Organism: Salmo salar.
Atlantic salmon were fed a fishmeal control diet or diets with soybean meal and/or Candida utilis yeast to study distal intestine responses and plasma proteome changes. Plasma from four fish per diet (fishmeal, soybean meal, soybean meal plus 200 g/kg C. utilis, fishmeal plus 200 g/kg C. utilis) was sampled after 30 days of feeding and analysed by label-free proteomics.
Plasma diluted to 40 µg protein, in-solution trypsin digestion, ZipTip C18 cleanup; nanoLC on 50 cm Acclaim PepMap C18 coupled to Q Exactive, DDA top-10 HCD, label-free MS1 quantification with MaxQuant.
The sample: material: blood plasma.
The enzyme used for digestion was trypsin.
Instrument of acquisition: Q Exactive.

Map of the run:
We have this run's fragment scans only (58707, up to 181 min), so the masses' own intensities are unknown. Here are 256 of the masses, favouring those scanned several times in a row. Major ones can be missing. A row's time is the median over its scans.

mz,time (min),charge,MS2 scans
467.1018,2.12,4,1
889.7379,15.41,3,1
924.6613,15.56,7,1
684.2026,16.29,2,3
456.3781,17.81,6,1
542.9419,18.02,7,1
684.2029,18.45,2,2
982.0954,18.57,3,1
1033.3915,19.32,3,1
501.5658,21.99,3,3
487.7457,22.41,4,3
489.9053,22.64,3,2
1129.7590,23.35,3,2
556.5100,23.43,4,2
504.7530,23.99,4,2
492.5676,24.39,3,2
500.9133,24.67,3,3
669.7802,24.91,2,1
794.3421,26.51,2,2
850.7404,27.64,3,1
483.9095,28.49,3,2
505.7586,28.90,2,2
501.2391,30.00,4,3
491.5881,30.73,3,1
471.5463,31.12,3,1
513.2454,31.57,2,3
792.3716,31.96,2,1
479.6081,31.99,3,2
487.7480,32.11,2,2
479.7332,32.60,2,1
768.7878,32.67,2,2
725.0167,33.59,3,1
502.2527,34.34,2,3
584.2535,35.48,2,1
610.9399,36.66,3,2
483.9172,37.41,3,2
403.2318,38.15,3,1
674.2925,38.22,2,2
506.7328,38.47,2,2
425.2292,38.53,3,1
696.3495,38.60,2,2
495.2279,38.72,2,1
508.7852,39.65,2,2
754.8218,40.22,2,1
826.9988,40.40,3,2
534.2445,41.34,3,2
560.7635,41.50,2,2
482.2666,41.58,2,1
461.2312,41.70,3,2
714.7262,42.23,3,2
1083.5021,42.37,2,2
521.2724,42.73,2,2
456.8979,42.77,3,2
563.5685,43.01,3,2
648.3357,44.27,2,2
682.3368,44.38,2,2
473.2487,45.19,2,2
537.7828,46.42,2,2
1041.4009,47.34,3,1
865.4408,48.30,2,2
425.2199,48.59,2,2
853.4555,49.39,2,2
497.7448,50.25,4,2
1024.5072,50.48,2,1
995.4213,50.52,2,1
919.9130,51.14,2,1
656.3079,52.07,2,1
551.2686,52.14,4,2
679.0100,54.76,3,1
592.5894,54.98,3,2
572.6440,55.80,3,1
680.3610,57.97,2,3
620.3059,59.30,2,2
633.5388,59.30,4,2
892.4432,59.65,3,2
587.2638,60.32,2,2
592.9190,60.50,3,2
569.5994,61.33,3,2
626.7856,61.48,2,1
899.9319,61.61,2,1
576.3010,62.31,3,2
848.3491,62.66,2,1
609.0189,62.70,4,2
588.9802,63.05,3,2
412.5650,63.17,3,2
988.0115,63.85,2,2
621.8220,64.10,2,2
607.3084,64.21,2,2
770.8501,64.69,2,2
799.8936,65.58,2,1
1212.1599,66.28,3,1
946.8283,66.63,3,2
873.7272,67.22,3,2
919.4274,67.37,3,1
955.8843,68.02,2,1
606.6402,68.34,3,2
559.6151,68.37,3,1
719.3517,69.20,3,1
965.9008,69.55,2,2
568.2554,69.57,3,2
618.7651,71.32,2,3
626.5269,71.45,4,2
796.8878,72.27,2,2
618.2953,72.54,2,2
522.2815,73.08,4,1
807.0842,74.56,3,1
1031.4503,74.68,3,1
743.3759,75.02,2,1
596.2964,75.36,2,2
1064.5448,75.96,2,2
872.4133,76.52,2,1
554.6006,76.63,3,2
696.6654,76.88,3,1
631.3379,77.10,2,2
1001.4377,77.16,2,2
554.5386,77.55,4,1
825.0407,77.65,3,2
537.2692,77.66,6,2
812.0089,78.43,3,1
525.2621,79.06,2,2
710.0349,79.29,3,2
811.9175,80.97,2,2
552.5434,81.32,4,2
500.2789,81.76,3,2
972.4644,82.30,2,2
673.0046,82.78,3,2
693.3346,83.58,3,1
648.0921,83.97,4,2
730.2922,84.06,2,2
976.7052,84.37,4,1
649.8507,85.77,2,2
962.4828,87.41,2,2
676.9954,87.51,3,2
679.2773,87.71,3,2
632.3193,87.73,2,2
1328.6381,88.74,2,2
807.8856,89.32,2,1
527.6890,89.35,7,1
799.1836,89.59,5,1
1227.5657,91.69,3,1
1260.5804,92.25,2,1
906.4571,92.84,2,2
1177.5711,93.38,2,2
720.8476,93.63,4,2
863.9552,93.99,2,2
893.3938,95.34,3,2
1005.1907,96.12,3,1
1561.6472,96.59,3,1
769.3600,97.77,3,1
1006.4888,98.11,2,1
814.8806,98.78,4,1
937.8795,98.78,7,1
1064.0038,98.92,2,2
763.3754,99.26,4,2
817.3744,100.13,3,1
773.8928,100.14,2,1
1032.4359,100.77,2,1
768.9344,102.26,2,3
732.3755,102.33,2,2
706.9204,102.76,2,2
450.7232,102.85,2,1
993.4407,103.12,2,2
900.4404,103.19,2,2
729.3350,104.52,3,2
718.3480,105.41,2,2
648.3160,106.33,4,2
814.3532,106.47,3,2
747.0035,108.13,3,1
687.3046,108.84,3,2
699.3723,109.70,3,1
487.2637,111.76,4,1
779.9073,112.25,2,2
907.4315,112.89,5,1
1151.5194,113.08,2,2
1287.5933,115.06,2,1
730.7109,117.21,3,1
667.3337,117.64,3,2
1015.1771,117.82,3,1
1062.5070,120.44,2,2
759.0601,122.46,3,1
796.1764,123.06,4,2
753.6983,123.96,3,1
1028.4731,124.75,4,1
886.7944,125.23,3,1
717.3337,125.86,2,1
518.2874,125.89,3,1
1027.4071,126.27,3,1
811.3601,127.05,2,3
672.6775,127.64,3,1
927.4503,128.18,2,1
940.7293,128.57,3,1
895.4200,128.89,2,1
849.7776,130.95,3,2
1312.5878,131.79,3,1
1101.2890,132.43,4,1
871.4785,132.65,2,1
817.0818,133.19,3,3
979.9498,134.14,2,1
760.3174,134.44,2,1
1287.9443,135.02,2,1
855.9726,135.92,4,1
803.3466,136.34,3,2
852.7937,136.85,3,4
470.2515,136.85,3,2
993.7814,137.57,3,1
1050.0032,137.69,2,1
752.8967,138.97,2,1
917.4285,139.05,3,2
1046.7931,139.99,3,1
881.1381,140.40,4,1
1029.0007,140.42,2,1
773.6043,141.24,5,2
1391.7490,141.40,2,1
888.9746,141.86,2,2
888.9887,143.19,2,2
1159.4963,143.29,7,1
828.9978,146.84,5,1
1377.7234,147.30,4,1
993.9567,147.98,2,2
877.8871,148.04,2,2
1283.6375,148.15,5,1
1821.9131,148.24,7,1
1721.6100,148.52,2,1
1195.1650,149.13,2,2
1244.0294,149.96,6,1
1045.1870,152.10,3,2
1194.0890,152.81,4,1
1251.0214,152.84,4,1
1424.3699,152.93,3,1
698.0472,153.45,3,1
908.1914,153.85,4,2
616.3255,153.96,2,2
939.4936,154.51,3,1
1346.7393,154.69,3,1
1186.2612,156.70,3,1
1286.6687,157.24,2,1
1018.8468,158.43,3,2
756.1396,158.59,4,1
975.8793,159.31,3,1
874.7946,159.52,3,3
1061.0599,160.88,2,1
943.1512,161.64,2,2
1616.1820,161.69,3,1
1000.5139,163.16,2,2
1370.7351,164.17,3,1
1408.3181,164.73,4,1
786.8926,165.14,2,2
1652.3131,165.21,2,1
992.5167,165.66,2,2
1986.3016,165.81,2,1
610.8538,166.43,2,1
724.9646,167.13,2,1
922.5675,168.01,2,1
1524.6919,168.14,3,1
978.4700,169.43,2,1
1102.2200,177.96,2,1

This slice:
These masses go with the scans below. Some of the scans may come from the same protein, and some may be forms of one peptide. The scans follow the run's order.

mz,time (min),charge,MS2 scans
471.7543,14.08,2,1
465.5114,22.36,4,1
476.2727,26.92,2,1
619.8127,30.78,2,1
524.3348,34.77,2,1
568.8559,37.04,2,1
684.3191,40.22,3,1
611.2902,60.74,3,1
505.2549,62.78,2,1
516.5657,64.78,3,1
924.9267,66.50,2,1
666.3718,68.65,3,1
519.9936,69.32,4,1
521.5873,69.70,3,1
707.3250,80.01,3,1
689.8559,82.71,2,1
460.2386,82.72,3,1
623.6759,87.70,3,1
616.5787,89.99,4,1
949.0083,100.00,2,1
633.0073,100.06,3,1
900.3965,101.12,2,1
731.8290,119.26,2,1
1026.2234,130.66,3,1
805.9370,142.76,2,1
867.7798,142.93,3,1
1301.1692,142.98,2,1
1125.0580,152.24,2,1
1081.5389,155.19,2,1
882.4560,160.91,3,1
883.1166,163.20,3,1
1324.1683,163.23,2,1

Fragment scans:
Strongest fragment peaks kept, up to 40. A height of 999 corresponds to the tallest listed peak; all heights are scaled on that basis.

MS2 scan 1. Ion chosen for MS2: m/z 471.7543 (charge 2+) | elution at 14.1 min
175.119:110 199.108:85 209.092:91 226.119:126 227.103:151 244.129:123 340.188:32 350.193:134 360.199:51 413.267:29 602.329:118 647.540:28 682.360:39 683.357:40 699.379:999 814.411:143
Peaks accounted for:
175.119 y1 +R
360.199 y3 +AN
602.329 y5 +EL
699.379 y6 +P
350.193 y6++
814.411 y7 +D
244.129 b2 +KD
226.119 b2-H2O
227.103 b2-NH3
340.188 internal PEL
Top candidate: KDPELANR
Confidence in the match: 99%
Source protein: Serotransferrin-1 (tf1, P80426) (or a close relative)

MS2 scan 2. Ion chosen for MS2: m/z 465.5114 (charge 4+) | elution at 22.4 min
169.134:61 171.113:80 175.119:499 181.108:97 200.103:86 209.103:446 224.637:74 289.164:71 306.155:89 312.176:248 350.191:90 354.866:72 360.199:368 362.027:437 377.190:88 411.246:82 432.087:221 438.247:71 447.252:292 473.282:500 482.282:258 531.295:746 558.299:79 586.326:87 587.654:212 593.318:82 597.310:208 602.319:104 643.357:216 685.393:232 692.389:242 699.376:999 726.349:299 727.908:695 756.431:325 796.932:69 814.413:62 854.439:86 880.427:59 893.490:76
Against scan 1, the neutral mass is about 916.52 Da heavier. The peaks in common include that scan's y1, y3, y5, y6, y6++ and y7.
Peaks accounted for:
175.119 y1 +R
289.164 y2 +N
360.199 y3 +A
473.282 y4 +L
602.319 y5 +E
699.376 y6 +P
350.191 y6++
814.413 y7 +D
593.318 y10++ +SRK
692.389 y12++ +VV
727.908 y13++ +A
531.295 y14+++ +H
169.134 a2
171.113 internal AV
181.108 internal AH-CO
209.103 internal AH
306.155 internal PAH
377.190 internal PAHA
Top candidate: VPAHAVVSRKDPELANR
Confidence in the match: 99%
Source protein: Serotransferrin-1 (tf1, P80426) (or a close relative)

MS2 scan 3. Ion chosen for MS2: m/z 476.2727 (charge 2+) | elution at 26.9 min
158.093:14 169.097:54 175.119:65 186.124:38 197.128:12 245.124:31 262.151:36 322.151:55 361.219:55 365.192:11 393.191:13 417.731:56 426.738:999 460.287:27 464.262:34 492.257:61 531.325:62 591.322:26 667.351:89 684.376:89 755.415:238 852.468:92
Peaks accounted for:
175.119 y1 +R
262.151 y2 +S
361.219 y3 +V
460.287 y4 +V
531.325 y5 +A
684.376 y6 +H(+15.99)
755.415 y7 +A
852.468 y8 +P
426.738 y8++
197.128 b2 +VP
492.257 b5 +AH(+15.99)A
591.322 b6 +V
158.093 y1-NH3
245.124 y2-NH3
667.351 y6-NH3
417.731 y8-H2O++
464.262 a5
169.097 internal PA
322.151 internal PAH(+15.99)
393.191 internal PAH(+15.99)A
Top candidate: VPAH(+15.99)AVVSR
Confidence in the match: 90%
Source protein: Serotransferrin-1 (tf1, P80426) (or a close relative)

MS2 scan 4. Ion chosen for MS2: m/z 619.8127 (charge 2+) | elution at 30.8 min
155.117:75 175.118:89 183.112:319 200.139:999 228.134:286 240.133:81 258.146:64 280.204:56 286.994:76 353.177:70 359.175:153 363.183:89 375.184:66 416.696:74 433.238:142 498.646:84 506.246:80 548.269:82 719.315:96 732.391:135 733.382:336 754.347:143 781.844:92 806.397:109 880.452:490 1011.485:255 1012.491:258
Peaks accounted for:
433.238 y4
548.269 y5 +D
733.382 y6 +K(+57.02)
880.452 y7 +F
1011.485 y8 +M
228.134 b2 +NL
359.175 b3 +M
506.246 b4 +F
806.397 b6 +K(+57.02)D
258.146 y2-NH3
200.139 a2
1012.491 y8 iso1
Top candidate: NLMFK(+57.02)DSAQK
Confidence in the match: 75%
Source protein: Serotransferrin-1 (tf1, P80426) (or a close relative), if the peptide is right

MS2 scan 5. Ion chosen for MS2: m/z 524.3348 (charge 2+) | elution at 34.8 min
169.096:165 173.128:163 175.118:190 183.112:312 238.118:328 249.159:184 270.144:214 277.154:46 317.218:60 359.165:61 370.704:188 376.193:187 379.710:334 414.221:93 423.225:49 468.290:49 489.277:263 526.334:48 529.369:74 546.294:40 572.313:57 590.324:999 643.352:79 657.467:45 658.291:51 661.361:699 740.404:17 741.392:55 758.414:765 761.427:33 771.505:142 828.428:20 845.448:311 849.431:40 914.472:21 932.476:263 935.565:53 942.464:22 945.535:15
Peaks accounted for:
317.218 y3 +AVK
529.369 y5 +LV
657.467 y6 +K
771.505 y7 +N
277.154 b2 +IY
249.159 a2
Top candidate: IYNKLVAVK
Confidence in the match: 90%
Source protein: Serotransferrin-1 (tf1, P80426) (or a close relative)
Likely also present: LSSPATLNSR (2+), giving y1 175.118, y3 376.193, y4 489.277, y5 590.324, y6 661.361, y7 758.414, y8 845.448, y9 932.476

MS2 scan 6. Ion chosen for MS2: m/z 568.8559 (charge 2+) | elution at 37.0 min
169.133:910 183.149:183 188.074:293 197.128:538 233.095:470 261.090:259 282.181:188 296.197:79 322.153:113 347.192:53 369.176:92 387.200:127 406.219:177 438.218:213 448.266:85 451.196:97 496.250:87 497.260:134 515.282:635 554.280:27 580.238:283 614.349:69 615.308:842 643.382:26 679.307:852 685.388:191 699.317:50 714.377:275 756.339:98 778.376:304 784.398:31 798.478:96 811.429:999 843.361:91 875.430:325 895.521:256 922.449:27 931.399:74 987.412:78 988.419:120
Peaks accounted for:
347.192 y3 +AEK
515.282 y5 +PA
614.349 y6 +V
685.388 y7 +A
798.478 y8 +L
895.521 y9 +P
448.266 y9++
Top candidate: IKPLAVPAAEK
Confidence in the match: 90%
Source protein: Serotransferrin-1 (tf1, P80426) (or a close relative)

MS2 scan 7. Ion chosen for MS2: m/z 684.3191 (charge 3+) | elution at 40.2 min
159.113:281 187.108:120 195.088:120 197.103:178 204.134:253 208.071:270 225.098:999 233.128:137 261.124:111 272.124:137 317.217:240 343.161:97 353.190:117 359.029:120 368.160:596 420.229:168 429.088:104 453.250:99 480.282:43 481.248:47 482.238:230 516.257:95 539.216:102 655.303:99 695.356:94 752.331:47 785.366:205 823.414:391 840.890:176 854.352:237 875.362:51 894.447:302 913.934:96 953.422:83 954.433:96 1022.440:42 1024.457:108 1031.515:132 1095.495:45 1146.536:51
Peaks accounted for:
420.229 y3 +C(+57.02)LK
695.356 y5 +FQ
823.414 y7 +GA
894.447 y8 +A
1031.515 y9 +H
516.257 y9++
1146.536 y10 +D
655.303 y11++ +Y
785.366 y13++ +PY
913.934 y15++ +KE
225.098 b2 +SH
353.190 b3 +K
482.238 b4 +E
752.331 b13++
840.890 y14-H2O++
197.103 a2
233.128 internal PY-CO
261.124 internal PY
539.216 internal PYYD
Top candidate: SHKEPYYDHAGAFQC(+57.02)LK
Confidence in the match: 99%
Source protein: a variant or close relative of Serotransferrin-1 (tf1, P80426)

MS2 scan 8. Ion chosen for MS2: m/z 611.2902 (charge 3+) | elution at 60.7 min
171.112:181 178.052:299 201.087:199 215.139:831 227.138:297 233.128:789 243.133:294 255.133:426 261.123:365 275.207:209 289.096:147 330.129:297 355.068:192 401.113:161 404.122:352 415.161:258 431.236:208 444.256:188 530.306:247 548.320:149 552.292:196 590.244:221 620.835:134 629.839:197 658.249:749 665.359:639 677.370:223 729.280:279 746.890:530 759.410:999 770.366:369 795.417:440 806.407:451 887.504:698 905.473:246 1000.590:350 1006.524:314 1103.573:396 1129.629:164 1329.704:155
Peaks accounted for:
275.207 y2 +KK
548.320 y4 +C(+57.02)I
677.370 y5 +E
806.407 y6 +E
905.473 y7 +V
1006.524 y8 +T
1103.573 y9 +P
552.292 y9++
255.133 b2 +(+26.02)-ID
415.161 b3 +C(+57.02)
658.249 b5 +QD
729.280 b6 +A
227.138 a2
404.122 internal DC(+57.02)Q
Top candidate: (+26.02)-IDC(+57.02)QDAPTVEEC(+57.02)IKK
Confidence in the match: 85%
Source protein: a variant or close relative of Serotransferrin-1 (tf1, P80426)

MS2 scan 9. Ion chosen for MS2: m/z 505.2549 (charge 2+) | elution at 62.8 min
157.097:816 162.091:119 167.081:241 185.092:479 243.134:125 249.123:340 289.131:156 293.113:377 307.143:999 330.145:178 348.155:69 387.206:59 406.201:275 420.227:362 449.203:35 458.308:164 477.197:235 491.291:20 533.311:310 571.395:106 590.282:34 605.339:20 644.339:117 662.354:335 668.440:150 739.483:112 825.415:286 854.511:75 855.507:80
Peaks accounted for:
307.143 y2 +C(+57.02)K
420.227 y3 +L
533.311 y4 +L
662.354 y5 +E
825.415 y6 +Y
185.092 b2 +(+26.02)-AS
348.155 b3 +Y
477.197 b4 +E
590.282 b5 +L
289.131 y2-H2O
644.339 y5-H2O
167.081 b2-H2O
330.145 b3-H2O
157.097 a2
449.203 a4
243.134 internal EL
293.113 internal YE
387.206 internal LLC(+57.02)
Top candidate: (+26.02)-ASYELLC(+57.02)K
Confidence in the match: 90%
Source protein: Serotransferrin-1 (tf1, P80426) (or a close relative)

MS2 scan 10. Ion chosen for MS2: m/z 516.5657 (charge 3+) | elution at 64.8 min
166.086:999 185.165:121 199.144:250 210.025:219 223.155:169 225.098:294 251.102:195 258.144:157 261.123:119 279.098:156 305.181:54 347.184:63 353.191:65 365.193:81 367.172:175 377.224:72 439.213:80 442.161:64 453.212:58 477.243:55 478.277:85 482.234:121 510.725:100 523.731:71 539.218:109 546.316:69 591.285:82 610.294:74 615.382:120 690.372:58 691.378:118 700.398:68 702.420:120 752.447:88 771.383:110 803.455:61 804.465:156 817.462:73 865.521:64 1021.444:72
Peaks accounted for:
166.086 y1 +F
225.098 b2 +SH
353.191 b3 +K
482.234 b4 +E
453.212 b7++ +PYY
510.725 b8++ +D
442.161 internal YYD
Top candidate: SHKEPYYDYAGAF
Confidence in the match: 99%
Source protein: Serotransferrin-1 (tf1, P80426) (or a close relative)

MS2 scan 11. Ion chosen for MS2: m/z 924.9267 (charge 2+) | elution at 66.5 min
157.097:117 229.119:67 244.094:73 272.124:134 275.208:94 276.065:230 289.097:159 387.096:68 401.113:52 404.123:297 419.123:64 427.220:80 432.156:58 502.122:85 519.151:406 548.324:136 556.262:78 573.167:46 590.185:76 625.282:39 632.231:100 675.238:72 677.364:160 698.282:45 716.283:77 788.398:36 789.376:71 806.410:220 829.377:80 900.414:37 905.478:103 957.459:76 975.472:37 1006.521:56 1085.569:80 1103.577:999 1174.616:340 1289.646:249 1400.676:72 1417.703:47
Against scan 8, the neutral mass is about 16.99 Da heavier. Shared peaks include scan 8's y2, y4, y5, y6, y7, y8 and y9. Moved by the same mass: that scan's b2 to 272.124, b3 to 432.156, b5 to 675.238.
Peaks accounted for:
275.208 y2 +KK
548.324 y4 +C(+57.02)I
677.364 y5 +E
806.410 y6 +E
905.478 y7 +V
1006.521 y8 +T
1103.577 y9 +P
1174.616 y10 +A
1289.646 y11 +D
1417.703 y12 +Q
789.376 y13++ +C(+57.02)
157.097 b1 +(+43.01)-I
272.124 b2 +D
432.156 b3 +C(+57.02)
675.238 b5 +QD
788.398 y6-H2O
1085.569 y9-H2O
1400.676 y12-NH3
229.119 internal VE
244.094 internal QD
276.065 internal DC(+57.02)
289.097 internal C(+57.02)Q
401.113 internal EEC(+57.02)-H2O
404.123 internal DC(+57.02)Q
419.123 internal EEC(+57.02)
427.220 internal PTVE
519.151 internal DC(+57.02)QD
556.262 internal PTVEE
Top candidate: (+43.01)-IDC(+57.02)QDAPTVEEC(+57.02)IKK
Confidence in the match: 85%
Source protein: a variant or close relative of Serotransferrin-1 (tf1, P80426)

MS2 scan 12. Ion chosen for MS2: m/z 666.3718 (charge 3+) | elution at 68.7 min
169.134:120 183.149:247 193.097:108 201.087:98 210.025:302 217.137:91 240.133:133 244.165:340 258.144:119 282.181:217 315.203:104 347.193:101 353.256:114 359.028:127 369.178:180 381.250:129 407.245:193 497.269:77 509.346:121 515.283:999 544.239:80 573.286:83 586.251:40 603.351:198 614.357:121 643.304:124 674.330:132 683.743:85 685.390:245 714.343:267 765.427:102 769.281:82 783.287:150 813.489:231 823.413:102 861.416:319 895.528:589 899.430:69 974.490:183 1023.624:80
Relative to scan 6, this peptide measures about 860.40 Da heavier. The peaks in common include scan 6's y3, y5, y6, y7 and y9.
Peaks accounted for:
347.193 y3 +AEK
515.283 y5 +PA
258.144 y5++
614.357 y6 +V
685.390 y7 +A
895.528 y9 +PL
1023.624 y10 +K
544.239 b6
643.304 b7 +V
714.343 b8 +A
861.416 b9 +F
974.490 b10 +I
497.269 y5-H2O
201.087 internal AE
240.133 internal PAA
282.181 internal PLA
369.178 internal PAAE
381.250 internal PLAV
Top candidate: KDGAGDVAFIKPLAVPAAEK
Confidence in the match: 99%
Source protein: Serotransferrin-1 (tf1, P80426) (or a close relative)

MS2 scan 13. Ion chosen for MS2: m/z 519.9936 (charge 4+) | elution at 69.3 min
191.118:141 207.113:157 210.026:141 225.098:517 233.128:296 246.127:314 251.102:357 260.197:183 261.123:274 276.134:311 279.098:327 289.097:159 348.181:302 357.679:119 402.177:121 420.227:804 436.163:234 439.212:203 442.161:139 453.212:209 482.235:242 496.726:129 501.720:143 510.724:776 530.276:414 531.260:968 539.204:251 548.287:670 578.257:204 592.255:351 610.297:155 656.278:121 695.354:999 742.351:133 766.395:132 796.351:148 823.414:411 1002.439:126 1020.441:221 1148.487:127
Against scan 10, the neutral mass is about 529.27 Da heavier. The peaks in common include scan 10's b2, b4, b7++ and b8++. Moved by the same mass: scan 10's y1 to 695.354 (y5 here).
Peaks accounted for:
260.197 y2 +LK
420.227 y3 +C(+57.02)
548.287 y4 +Q
695.354 y5 +F
348.181 y5++
766.395 y6 +A
823.414 y7 +G
225.098 b2 +SH
482.235 b4 +KE
742.351 b6 +PY
453.212 b7++ +Y
1020.441 b8 +D
510.724 b8++
592.255 b9++ +Y
530.276 y4-H2O
531.260 y4-NH3
439.212 y8-NH3++
578.257 y10-NH3++
1002.439 b8-H2O
501.720 b8-H2O++
233.128 internal PY-CO
251.102 internal YD-CO
261.123 internal PY
276.134 internal FQ
279.098 internal YD
289.097 internal QC(+57.02)
402.177 internal QC(+57.02)L
436.163 internal FQC(+57.02)
442.161 internal YYD
Top candidate: SHKEPYYDYAGAFQC(+57.02)LK
Confidence in the match: 99%
Source protein: Serotransferrin-1 (tf1, P80426) (or a close relative)

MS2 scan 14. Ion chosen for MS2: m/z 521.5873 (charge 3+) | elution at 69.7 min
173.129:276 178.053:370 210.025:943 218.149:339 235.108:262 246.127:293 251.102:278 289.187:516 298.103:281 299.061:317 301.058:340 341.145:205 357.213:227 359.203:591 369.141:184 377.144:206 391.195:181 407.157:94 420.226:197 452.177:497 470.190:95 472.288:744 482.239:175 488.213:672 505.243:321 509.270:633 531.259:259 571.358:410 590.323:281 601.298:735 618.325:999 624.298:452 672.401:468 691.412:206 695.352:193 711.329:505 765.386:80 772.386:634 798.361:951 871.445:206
Peaks accounted for:
218.149 y2 +AK
289.187 y3 +A
509.270 y5 +GY
624.298 y6 +D
711.329 y7 +S
798.361 y8 +S
391.195 b3 +KDF
505.243 b4 +N
618.325 b5 +L
765.386 b6 +F
488.213 b4-NH3
601.298 b5-NH3
235.108 internal FS
377.144 internal DFN
407.157 internal DGYA
Top candidate: KDFNLFSSDGYAAK
Confidence in the match: 99%
Source protein: Serotransferrin-1 (tf1, P80426) (or a close relative)

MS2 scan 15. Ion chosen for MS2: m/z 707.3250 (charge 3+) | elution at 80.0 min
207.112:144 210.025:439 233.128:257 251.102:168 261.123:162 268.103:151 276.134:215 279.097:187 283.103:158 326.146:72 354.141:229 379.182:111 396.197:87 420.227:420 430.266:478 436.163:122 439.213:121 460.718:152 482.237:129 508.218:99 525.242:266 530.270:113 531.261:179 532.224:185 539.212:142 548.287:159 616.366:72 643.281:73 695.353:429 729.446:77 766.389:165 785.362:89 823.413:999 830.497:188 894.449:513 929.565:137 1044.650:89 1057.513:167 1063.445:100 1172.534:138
Against scan 13, this peptide measures about 43.01 Da heavier. The peaks in common include that scan's y3, y4, y5, y6 and y7. Moved by the same mass, divided by the ion's charge: scan 13's b2 to 268.103, b4 to 525.242, b6 to 785.362, b8 to 1063.445, b8++ to 532.224.
Peaks accounted for:
420.227 y3 +C(+57.02)LK
548.287 y4 +Q
695.353 y5 +F
766.389 y6 +A
823.413 y7 +G
894.449 y8 +A
1057.513 y9 +Y
1172.534 y10 +D
268.103 b2 +(+43.01)-SH
396.197 b3 +K
525.242 b4 +E
785.362 b6 +PY
1063.445 b8 +YD
532.224 b8++
531.261 y4-NH3
439.213 y8-NH3++
508.218 b4-NH3
233.128 internal PY-CO
251.102 internal YD-CO
261.123 internal PY
276.134 internal FQ
279.097 internal YD
436.163 internal FQC(+57.02)
539.212 internal PYYD
Top candidate: (+43.01)-SHKEPYYDYAGAFQC(+57.02)LK
Confidence in the match: 85%
Source protein: Serotransferrin-1 (tf1, P80426) (or a close relative)

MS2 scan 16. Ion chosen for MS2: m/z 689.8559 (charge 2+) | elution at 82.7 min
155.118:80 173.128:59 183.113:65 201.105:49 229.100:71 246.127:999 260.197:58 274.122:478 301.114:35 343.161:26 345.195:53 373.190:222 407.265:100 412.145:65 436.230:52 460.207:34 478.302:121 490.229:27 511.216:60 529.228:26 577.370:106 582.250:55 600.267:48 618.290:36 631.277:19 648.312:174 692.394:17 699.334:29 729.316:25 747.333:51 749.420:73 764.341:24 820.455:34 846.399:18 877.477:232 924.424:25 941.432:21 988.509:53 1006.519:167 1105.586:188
Peaks accounted for:
260.197 y2 +IK
407.265 y3 +F
478.302 y4 +A
577.370 y5 +V
692.394 y6 +D
749.420 y7 +G
820.455 y8 +A
877.477 y9 +G
1006.519 y10 +E
1105.586 y11 +V
274.122 b2 +C(+57.02)L
373.190 b3 +V
988.509 y10-H2O
246.127 a2
345.195 a3
301.114 internal GAGD
343.161 internal AGDV
Top candidate: C(+57.02)LVEGAGDVAFIK
Confidence in the match: 99%
Source protein: a variant or close relative of Serotransferrin-1 (tf1, P80426)

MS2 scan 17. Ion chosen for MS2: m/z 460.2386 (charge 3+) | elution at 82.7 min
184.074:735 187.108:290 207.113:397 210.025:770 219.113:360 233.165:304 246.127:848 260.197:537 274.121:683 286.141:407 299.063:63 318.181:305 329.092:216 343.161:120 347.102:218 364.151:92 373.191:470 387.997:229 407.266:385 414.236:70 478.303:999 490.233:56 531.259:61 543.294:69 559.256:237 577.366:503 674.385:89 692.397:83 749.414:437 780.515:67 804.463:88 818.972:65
Same neutral mass as scan 16, in a different charge state and at about the same time. The peaks in common include that scan's b2, b3, y2, y3, y4, y5, y6 and y7.
Peaks accounted for:
260.197 y2 +IK
407.266 y3 +F
478.303 y4 +A
577.366 y5 +V
692.397 y6 +D
749.414 y7 +G
274.121 b2 +C(+57.02)L
373.191 b3 +V
559.256 b5 +EG
674.385 y6-H2O
246.127 a2
531.259 a5
219.113 internal AF
286.141 internal VEG
318.181 internal VAF
343.161 internal AGDV
Top candidate: C(+57.02)LVEGAGDVAFIK
Confidence in the match: 99%
Source protein: a variant or close relative of Serotransferrin-1 (tf1, P80426)

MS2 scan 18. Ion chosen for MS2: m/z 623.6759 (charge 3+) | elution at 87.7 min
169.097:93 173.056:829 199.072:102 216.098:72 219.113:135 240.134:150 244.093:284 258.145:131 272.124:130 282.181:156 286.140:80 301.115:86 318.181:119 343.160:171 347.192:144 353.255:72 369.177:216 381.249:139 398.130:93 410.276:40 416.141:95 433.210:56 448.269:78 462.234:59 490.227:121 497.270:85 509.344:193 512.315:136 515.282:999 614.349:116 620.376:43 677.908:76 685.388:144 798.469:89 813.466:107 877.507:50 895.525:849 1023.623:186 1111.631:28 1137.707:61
Compared with scan 12, this peptide measures about 128.09 Da lighter. Recurring here: scan 12's y3, y5, y5++, y6, y7, y9 and y10. Moved by the same mass: scan 12's b6 to 416.141 (b5 here).
Peaks accounted for:
347.192 y3 +AEK
515.282 y5 +PA
258.145 y5++
614.349 y6 +V
685.388 y7 +A
798.469 y8 +L
895.525 y9 +P
448.269 y9++
1023.623 y10 +K
512.315 y10++
677.908 y13++ +AFI
813.466 y16++ +GDV
173.056 b2 +DG
244.093 b3 +A
301.115 b4 +G
416.141 b5 +D
497.270 y5-H2O
398.130 b5-H2O
216.098 a3
169.097 internal PA
219.113 internal AF
240.134 internal PAA
272.124 internal GDV
282.181 internal PLA
286.140 internal DVA
318.181 internal VAF
343.160 internal AGDV
369.177 internal PAAE
381.249 internal PLAV
410.276 internal KPLA
433.210 internal DVAF
Top candidate: DGAGDVAFIKPLAVPAAEK
Confidence in the match: 99%
Source protein: Serotransferrin-1 (tf1, P80426) (or a close relative)

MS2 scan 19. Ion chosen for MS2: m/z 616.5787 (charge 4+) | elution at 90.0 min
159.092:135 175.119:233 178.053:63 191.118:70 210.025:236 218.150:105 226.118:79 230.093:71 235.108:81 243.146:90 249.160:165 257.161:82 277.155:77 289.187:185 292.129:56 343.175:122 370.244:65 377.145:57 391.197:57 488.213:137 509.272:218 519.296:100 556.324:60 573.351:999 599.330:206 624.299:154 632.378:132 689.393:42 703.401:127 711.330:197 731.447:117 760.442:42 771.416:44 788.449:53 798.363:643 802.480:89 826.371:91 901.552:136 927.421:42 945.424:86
Relative to scan 14, the neutral mass is about 900.55 Da heavier. Shared peaks include scan 14's y2, y3, y5, y6, y7 and y8.
Peaks accounted for:
218.150 y2 +AK
289.187 y3 +A
509.272 y5 +GY
624.299 y6 +D
711.330 y7 +S
798.363 y8 +S
945.424 y9 +F
277.155 b2 +IY
391.197 b3 +N
519.296 b4 +K
632.378 b5 +L
731.447 b6 +V
802.480 b7 +A
901.552 b8 +V
703.401 b12++
927.421 y9-H2O
249.160 a2
235.108 internal FS
243.146 internal NK
292.129 internal GYA
377.145 internal DFN
Top candidate: IYNKLVAVKDFNLFSSDGYAAK
Confidence in the match: 99%
Source protein: Serotransferrin-1 (tf1, P80426) (or a close relative)

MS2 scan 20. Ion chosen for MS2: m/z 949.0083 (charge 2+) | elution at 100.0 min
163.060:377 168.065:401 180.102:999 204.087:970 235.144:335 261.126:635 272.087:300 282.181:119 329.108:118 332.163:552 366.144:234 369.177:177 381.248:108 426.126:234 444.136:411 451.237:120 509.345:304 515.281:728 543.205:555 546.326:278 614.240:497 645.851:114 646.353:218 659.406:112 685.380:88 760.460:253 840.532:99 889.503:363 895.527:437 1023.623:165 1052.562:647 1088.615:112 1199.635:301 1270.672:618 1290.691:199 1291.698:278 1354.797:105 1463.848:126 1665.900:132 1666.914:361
Compared with scan 18, this peptide measures about 28.00 Da heavier. Recurring here: scan 18's y5, y7, y9 and y10. Shifted by that mass: that scan's b3 to 272.087, b4 to 329.108, b5 to 444.136.
Peaks accounted for:
515.281 y5
685.380 y7 +AV
895.527 y9 +PL
1023.623 y10 +K
1354.797 y13 +AFI
272.087 b3 +(+27.99)-DGA
329.108 b4 +G
444.136 b5 +D
543.205 b6 +V
614.240 b7 +A
426.126 b5-H2O
282.181 internal PLA
369.177 internal PAAE
381.248 internal PLAV
Top candidate: (+27.99)-DGAGDVAFIKPLAVPAAEK
Confidence in the match: 90%
Source protein: Serotransferrin-1 (tf1, P80426) (or a close relative)

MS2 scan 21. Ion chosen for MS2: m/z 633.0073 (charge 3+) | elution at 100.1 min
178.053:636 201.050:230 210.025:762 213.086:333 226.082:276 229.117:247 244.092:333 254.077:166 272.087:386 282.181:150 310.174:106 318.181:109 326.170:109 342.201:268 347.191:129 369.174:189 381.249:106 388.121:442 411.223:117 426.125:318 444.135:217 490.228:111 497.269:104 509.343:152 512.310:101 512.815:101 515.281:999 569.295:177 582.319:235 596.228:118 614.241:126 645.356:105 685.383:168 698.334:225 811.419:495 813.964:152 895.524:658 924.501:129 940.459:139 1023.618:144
The same neutral mass as scan 20, in a different charge state and at about the same time. Recurring here: scan 20's b3, b5, b7, y5, y7, y9 and y10.
Peaks accounted for:
347.191 y3 +AEK
515.281 y5 +PA
685.383 y7 +AV
895.524 y9 +PL
1023.618 y10 +K
512.310 y10++
201.050 b2 +(+27.99)-DG
272.087 b3 +A
444.135 b5 +GD
614.241 b7 +VA
497.269 y5-H2O
254.077 b3-H2O
426.125 b5-H2O
596.228 b7-H2O
244.092 a3
282.181 internal PLA
318.181 internal VAF
369.174 internal PAAE
381.249 internal PLAV
512.815 y10++ iso1
Top candidate: (+27.99)-DGAGDVAFIKPLAVPAAEK
Confidence in the match: 85%
Source protein: Serotransferrin-1 (tf1, P80426) (or a close relative)

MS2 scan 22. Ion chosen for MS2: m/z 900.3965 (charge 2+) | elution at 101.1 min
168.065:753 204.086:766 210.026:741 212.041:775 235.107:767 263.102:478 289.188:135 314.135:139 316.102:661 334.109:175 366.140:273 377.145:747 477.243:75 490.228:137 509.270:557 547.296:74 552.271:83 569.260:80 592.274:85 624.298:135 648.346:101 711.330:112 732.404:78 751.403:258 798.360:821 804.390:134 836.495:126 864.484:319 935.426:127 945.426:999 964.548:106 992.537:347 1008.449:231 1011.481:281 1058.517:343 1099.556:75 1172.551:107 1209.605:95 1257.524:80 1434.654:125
Peaks accounted for:
289.188 y3 +AAK
509.270 y5 +GY
624.298 y6 +D
711.330 y7 +S
798.360 y8 +S
945.426 y9 +F
1058.517 y10 +L
1172.551 y11 +N
263.102 b2 +DF
377.145 b3 +N
490.228 b4 +L
235.107 a2
168.065 oxonium HexNAc-2H2O
204.086 oxonium HexNAc
366.140 oxonium HexHexNAc
1434.654 Y0
Top candidate: DFNLFSSDGYAAK + O-linked sugar of composition HexNAc1Hex1 (+365.132 Da) (site open)
Confidence in the match: 90%
Source protein: Serotransferrin-1 (tf1, P80426) (or a close relative)

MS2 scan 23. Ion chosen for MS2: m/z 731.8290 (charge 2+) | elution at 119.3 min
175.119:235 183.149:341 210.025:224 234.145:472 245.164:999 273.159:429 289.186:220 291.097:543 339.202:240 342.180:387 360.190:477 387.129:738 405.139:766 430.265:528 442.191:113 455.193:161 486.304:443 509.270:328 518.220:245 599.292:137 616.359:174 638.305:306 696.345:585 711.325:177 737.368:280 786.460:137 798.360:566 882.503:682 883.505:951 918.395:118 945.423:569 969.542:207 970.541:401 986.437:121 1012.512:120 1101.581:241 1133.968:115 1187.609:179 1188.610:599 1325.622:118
Against scan 14, the neutral mass is about 100.10 Da lighter. Shared peaks include scan 14's y3, y5, y7 and y8. Shifted by that mass: that scan's b3 to 291.097 (b2 here), b4 to 405.139 (b3 here), b5 to 518.220 (b4 here).
Peaks accounted for:
289.186 y3 +AAK
509.270 y5 +GY
711.325 y7 +SD
798.360 y8 +S
945.423 y9 +F
291.097 b2 +(+27.99)-DF
405.139 b3 +N
518.220 b4 +L
387.129 b3-H2O
Top candidate: (+27.99)-DFNLFSSDGYAAK
Confidence in the match: 70%
Source protein: Serotransferrin-1 (tf1, P80426) (or a close relative), if the peptide is right

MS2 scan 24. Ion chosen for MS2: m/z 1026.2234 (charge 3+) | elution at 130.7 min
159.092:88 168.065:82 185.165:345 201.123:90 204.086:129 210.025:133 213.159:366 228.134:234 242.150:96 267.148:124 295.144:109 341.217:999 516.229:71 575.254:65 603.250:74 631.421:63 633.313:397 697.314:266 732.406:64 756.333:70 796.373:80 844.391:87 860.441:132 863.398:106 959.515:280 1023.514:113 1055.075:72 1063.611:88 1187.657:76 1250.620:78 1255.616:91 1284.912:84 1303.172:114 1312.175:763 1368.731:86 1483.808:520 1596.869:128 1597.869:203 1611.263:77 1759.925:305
Peaks accounted for:
631.421 y5
1063.611 y9
1483.808 y13
1596.869 y14 +L
1759.925 y15 +Y
213.159 b2 +LV
341.217 b3 +Q
1303.172 y23-NH3++
185.165 a2
242.150 internal LGA
516.229 internal PTTTD
1597.869 y14 iso1
Top candidate: LVQLPTTTDSFLYLGAEYMSTIRSLKK with an M+1 precursor
Confidence in the match: 90%
Source protein: Serotransferrin-1 (tf1, P80426) (or a close relative)

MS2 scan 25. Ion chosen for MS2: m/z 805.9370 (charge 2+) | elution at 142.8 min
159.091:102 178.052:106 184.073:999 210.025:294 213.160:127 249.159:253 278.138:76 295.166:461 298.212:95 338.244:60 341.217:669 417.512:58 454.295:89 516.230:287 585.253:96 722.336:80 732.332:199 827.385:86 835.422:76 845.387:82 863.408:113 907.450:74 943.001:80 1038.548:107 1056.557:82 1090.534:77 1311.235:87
Peaks accounted for:
295.166 y2 +YL
213.160 b2 +LV
341.217 b3 +Q
454.295 b4 +L
1056.557 b10
1038.548 b10-H2O
516.230 internal PTTTD
Top candidate: LVQLPTTTDSFLYL
Confidence in the match: 90%
Source protein: Serotransferrin-1 (tf1, P80426) (or a close relative)

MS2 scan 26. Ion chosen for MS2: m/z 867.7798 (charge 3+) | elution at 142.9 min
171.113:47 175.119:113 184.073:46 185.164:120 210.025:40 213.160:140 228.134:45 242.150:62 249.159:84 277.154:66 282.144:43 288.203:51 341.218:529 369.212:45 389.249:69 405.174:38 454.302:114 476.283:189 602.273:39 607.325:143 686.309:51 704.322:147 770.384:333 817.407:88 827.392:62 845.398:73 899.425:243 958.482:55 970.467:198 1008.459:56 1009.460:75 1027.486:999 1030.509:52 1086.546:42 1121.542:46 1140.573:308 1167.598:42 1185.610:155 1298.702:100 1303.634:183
Peaks accounted for:
175.119 y1 +R
288.203 y2 +I
389.249 y3 +T
476.283 y4 +S
607.325 y5 +M
770.384 y6 +Y
899.425 y7 +E
970.467 y8 +A
1027.486 y9 +G
1140.573 y10 +L
1303.634 y11 +Y
213.160 b2 +LV
341.218 b3 +Q
454.302 b4 +L
1185.610 b11
1298.702 b12 +L
817.407 y14-NH3++
1167.598 b11-H2O
185.164 a2
171.113 internal LG
228.134 internal VQ
242.150 internal QL
249.159 internal LY-CO
277.154 internal LY
Top candidate: LVQLPTTTD(-18.01)SFLYLGAEYMSTIR
Confidence in the match: 40%
Lower-ranked matches: LVQLPTTT(-18.01)DSFLYLGAEYMSTIR (15%); LVQLPT(-18.01)TTDSFLYLGAEYMSTIR (10%); LVQLPTT(-18.01)TDSFLYLGAEYMSTIR (10%)
Source protein: Serotransferrin-1 (tf1, P80426) (or a close relative), if the peptide is right

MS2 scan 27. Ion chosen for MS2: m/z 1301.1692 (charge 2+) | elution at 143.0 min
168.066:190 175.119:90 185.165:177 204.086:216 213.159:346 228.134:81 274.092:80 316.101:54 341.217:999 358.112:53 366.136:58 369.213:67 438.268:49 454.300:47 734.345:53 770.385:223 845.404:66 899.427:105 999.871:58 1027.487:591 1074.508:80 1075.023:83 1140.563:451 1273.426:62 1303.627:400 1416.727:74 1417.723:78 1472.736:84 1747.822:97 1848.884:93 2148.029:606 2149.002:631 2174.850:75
Relative to scan 25, this peptide measures about 990.46 Da heavier. Shared peaks include scan 25's b2, b3 and b4.
Peaks accounted for:
175.119 y1 +R
770.385 y6
899.427 y7 +E
1027.487 y9 +GA
1140.563 y10 +L
1303.627 y11 +Y
1416.727 y12 +L
1747.822 y15 +D(-18.01)SF
1848.884 y16 +T
2148.029 y19 +PTT
1074.508 y19++
213.159 b2 +LV
341.217 b3 +Q
454.300 b4 +L
185.165 a2
228.134 internal VQ
438.268 internal VQLP
1417.723 y12 iso1
Top candidate: LVQLPTTTD(-18.01)SFLYLGAEYMSTIR
Confidence in the match: 70%
Lower-ranked matches: LVQLPTTTDS(-18.01)FLYLGAEYMSTIR (15%)
Source protein: Serotransferrin-1 (tf1, P80426) (or a close relative), if the peptide is right

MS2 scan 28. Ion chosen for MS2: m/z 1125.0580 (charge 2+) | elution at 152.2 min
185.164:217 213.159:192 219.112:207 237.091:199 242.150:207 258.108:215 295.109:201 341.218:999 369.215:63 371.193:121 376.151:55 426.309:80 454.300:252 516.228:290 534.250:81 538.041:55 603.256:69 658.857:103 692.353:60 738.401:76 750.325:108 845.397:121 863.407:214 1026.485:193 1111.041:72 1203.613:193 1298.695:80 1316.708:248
Compared with scan 25, the neutral mass is about 638.24 Da heavier. Shared peaks include scan 25's b2, b3 and b4.
Peaks accounted for:
237.091 y2 +MS
213.159 b2 +LV
341.218 b3 +Q
454.300 b4 +L
1203.613 b11
1316.708 b12 +L
1298.695 b12-H2O
185.164 a2
426.309 a4
242.150 internal QL
258.108 internal GAE
295.109 internal YM
371.193 internal LGAE
516.228 internal PTTTD
603.256 internal PTTTDS
Top candidate: LVQLPTTTDSFLYLGAEYMS
Confidence in the match: 90%
Source protein: Serotransferrin-1 (tf1, P80426) (or a close relative)

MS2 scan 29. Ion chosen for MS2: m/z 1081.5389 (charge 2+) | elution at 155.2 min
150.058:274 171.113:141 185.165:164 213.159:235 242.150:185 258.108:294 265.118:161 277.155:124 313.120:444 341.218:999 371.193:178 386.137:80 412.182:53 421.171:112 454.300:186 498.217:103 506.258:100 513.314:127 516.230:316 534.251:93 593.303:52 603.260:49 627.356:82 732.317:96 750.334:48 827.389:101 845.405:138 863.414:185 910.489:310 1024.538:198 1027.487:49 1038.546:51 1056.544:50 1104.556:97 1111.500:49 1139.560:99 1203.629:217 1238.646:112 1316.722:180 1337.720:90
Compared with scan 28, the neutral mass is about 87.04 Da lighter. Recurring here: scan 28's b2, b3, b4, b11 and b12. Shifted by that mass: that scan's y2 to 150.058 (y1 here).
Peaks accounted for:
150.058 y1 +M
313.120 y2 +Y
213.159 b2 +LV
341.218 b3 +Q
454.300 b4 +L
1056.544 b10
1203.629 b11 +F
1316.722 b12 +L
1038.546 b10-H2O
185.165 a2
171.113 internal LG
242.150 internal QL
258.108 internal GAE
277.155 internal LY
371.193 internal LGAE
421.171 internal GAEY
516.230 internal PTTTD
603.260 internal PTTTDS
Top candidate: LVQLPTTTDSFLYLGAEYM
Confidence in the match: 90%
Source protein: Serotransferrin-1 (tf1, P80426) (or a close relative)

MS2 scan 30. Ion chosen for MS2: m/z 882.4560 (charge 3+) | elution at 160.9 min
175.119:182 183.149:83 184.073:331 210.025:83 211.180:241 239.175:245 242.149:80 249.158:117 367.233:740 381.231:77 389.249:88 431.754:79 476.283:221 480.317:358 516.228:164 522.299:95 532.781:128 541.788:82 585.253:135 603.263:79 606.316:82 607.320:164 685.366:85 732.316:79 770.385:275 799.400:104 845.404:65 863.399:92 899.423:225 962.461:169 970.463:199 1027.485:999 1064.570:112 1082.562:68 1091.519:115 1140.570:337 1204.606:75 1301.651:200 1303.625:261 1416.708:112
Peaks accounted for:
175.119 y1 +R
389.249 y3 +TI
476.283 y4 +S
607.320 y5 +M
770.385 y6 +Y
899.423 y7 +E
970.463 y8 +A
1027.485 y9 +G
1140.570 y10 +L
1303.625 y11 +Y
1416.708 y12 +L
239.175 b2 +(+26.02)-LV
367.233 b3 +Q
480.317 b4 +L
1082.562 b10
211.180 a2
242.149 internal QL
516.228 internal PTTTD
603.263 internal PTTTDS
Top candidate: (+26.02)-LVQLPTTTDSFLYLGAEYMSTIR
Confidence in the match: 90%
Source protein: Serotransferrin-1 (tf1, P80426) (or a close relative)

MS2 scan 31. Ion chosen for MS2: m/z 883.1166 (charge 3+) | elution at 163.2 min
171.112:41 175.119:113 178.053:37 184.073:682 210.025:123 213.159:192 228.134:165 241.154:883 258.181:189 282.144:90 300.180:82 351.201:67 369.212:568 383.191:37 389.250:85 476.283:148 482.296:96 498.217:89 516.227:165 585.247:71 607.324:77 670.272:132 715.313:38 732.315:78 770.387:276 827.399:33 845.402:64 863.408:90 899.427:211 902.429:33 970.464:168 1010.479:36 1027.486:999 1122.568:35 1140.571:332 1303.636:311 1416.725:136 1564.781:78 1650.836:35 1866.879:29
Relative to scan 30, the neutral mass is about 1.98 Da heavier. Shared peaks include scan 30's y5, y6, y7, y8, y9, y10, y11 and y12. Shifted by that mass: scan 30's b2 to 241.154, b3 to 369.212, b4 to 482.296.
Peaks accounted for:
175.119 y1 +R
389.250 y3 +TI
476.283 y4 +S
607.324 y5 +M
770.387 y6 +Y
899.427 y7 +E
970.464 y8 +A
1027.486 y9 +G
1140.571 y10 +L
1303.636 y11 +Y
1416.725 y12 +L
1866.879 y16
241.154 b2 +(+27.99)-LV
369.212 b3 +Q
482.296 b4 +L
1122.568 y10-H2O
351.201 b3-H2O
213.159 a2
171.112 internal LG
228.134 internal VQ
516.227 internal PTTTD
Top candidate: (+27.99)-LVQLPTTTDSFLYLGAEYMSTIR
Confidence in the match: 80%
Source protein: Serotransferrin-1 (tf1, P80426) (or a close relative), if the peptide is right

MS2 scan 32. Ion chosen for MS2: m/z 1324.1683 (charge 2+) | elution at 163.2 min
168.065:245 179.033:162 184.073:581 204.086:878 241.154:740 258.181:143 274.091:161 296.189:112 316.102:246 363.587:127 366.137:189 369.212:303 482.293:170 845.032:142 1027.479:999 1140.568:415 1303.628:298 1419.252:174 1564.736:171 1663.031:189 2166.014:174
Peaks accounted for:
1027.479 y9
1140.568 y10 +L
1303.628 y11 +Y
2166.014 y19
241.154 b2 +(+27.99)-LV
369.212 b3 +Q
482.293 b4 +L
Top candidate: (+27.99)-LVQLPTTTDSFLYLGAEYMSTIR
Confidence in the match: 35%
Source protein: Serotransferrin-1 (tf1, P80426) (or a close relative), if the peptide is right

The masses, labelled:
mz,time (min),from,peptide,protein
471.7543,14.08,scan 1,KDPELANR,tf1 (or a close relative)
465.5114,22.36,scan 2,VPAHAVVSRKDPELANR,tf1 (or a close relative)
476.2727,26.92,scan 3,VPAH(+15.99)AVVSR,tf1 (or a close relative)
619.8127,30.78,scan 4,NLMFK(+57.02)DSAQK (uncertain),"tf1 (or a close relative), if the peptide is right"
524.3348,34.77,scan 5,IYNKLVAVK,tf1 (or a close relative)
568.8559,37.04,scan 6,IKPLAVPAAEK,tf1 (or a close relative)
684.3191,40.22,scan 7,SHKEPYYDHAGAFQC(+57.02)LK,a variant or close relative of tf1
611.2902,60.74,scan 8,(+26.02)-IDC(+57.02)QDAPTVEEC(+57.02)IKK,a variant or close relative of tf1
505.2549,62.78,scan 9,(+26.02)-ASYELLC(+57.02)K,tf1 (or a close relative)
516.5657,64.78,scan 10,SHKEPYYDYAGAF,tf1 (or a close relative)
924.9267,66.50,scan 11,(+43.01)-IDC(+57.02)QDAPTVEEC(+57.02)IKK,a variant or close relative of tf1
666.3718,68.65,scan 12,KDGAGDVAFIKPLAVPAAEK,tf1 (or a close relative)
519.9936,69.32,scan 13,SHKEPYYDYAGAFQC(+57.02)LK,tf1 (or a close relative)
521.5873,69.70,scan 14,KDFNLFSSDGYAAK,tf1 (or a close relative)
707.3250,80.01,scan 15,(+43.01)-SHKEPYYDYAGAFQC(+57.02)LK,tf1 (or a close relative)
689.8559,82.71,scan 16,C(+57.02)LVEGAGDVAFIK,a variant or close relative of tf1
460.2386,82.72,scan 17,C(+57.02)LVEGAGDVAFIK,a variant or close relative of tf1
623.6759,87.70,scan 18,DGAGDVAFIKPLAVPAAEK,tf1 (or a close relative)
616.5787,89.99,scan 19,IYNKLVAVKDFNLFSSDGYAAK,tf1 (or a close relative)
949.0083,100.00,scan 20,(+27.99)-DGAGDVAFIKPLAVPAAEK,tf1 (or a close relative)
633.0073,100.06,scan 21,(+27.99)-DGAGDVAFIKPLAVPAAEK,tf1 (or a close relative)
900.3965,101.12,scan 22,"DFNLFSSDGYAAK, carrying O-linked sugar of composition HexNAc1Hex1 (+365.132 Da) at an undetermined site",tf1 (or a close relative)
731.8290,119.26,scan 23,(+27.99)-DFNLFSSDGYAAK (uncertain),"tf1 (or a close relative), if the peptide is right"
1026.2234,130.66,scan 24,LVQLPTTTDSFLYLGAEYMSTIRSLKK with an M+1 precursor,tf1 (or a close relative)
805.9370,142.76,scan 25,LVQLPTTTDSFLYL,tf1 (or a close relative)
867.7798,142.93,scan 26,LVQLPTTTD(-18.01)SFLYLGAEYMSTIR (only a guess),"tf1 (or a close relative), if the peptide is right"
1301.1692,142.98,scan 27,LVQLPTTTD(-18.01)SFLYLGAEYMSTIR (uncertain),"tf1 (or a close relative), if the peptide is right"
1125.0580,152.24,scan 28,LVQLPTTTDSFLYLGAEYMS,tf1 (or a close relative)
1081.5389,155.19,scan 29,LVQLPTTTDSFLYLGAEYM,tf1 (or a close relative)
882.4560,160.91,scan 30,(+26.02)-LVQLPTTTDSFLYLGAEYMSTIR,tf1 (or a close relative)
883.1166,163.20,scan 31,(+27.99)-LVQLPTTTDSFLYLGAEYMSTIR (uncertain),"tf1 (or a close relative), if the peptide is right"
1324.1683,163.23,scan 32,(+27.99)-LVQLPTTTDSFLYLGAEYMSTIR (only a guess),"tf1 (or a close relative), if the peptide is right"

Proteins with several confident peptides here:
- Scans 1, 2, 3, 5, 6, 7, 8, 9, 10, 11, 12, 13, 14, 15, 16, 17, 18, 19, 20, 21, 22, 24, 25, 28, 29 and 30: 21 peptides of Serotransferrin-1 (tf1, P80426) or of its close relatives. Scans 4, 23, 26, 27, 31 and 32 may belong here too.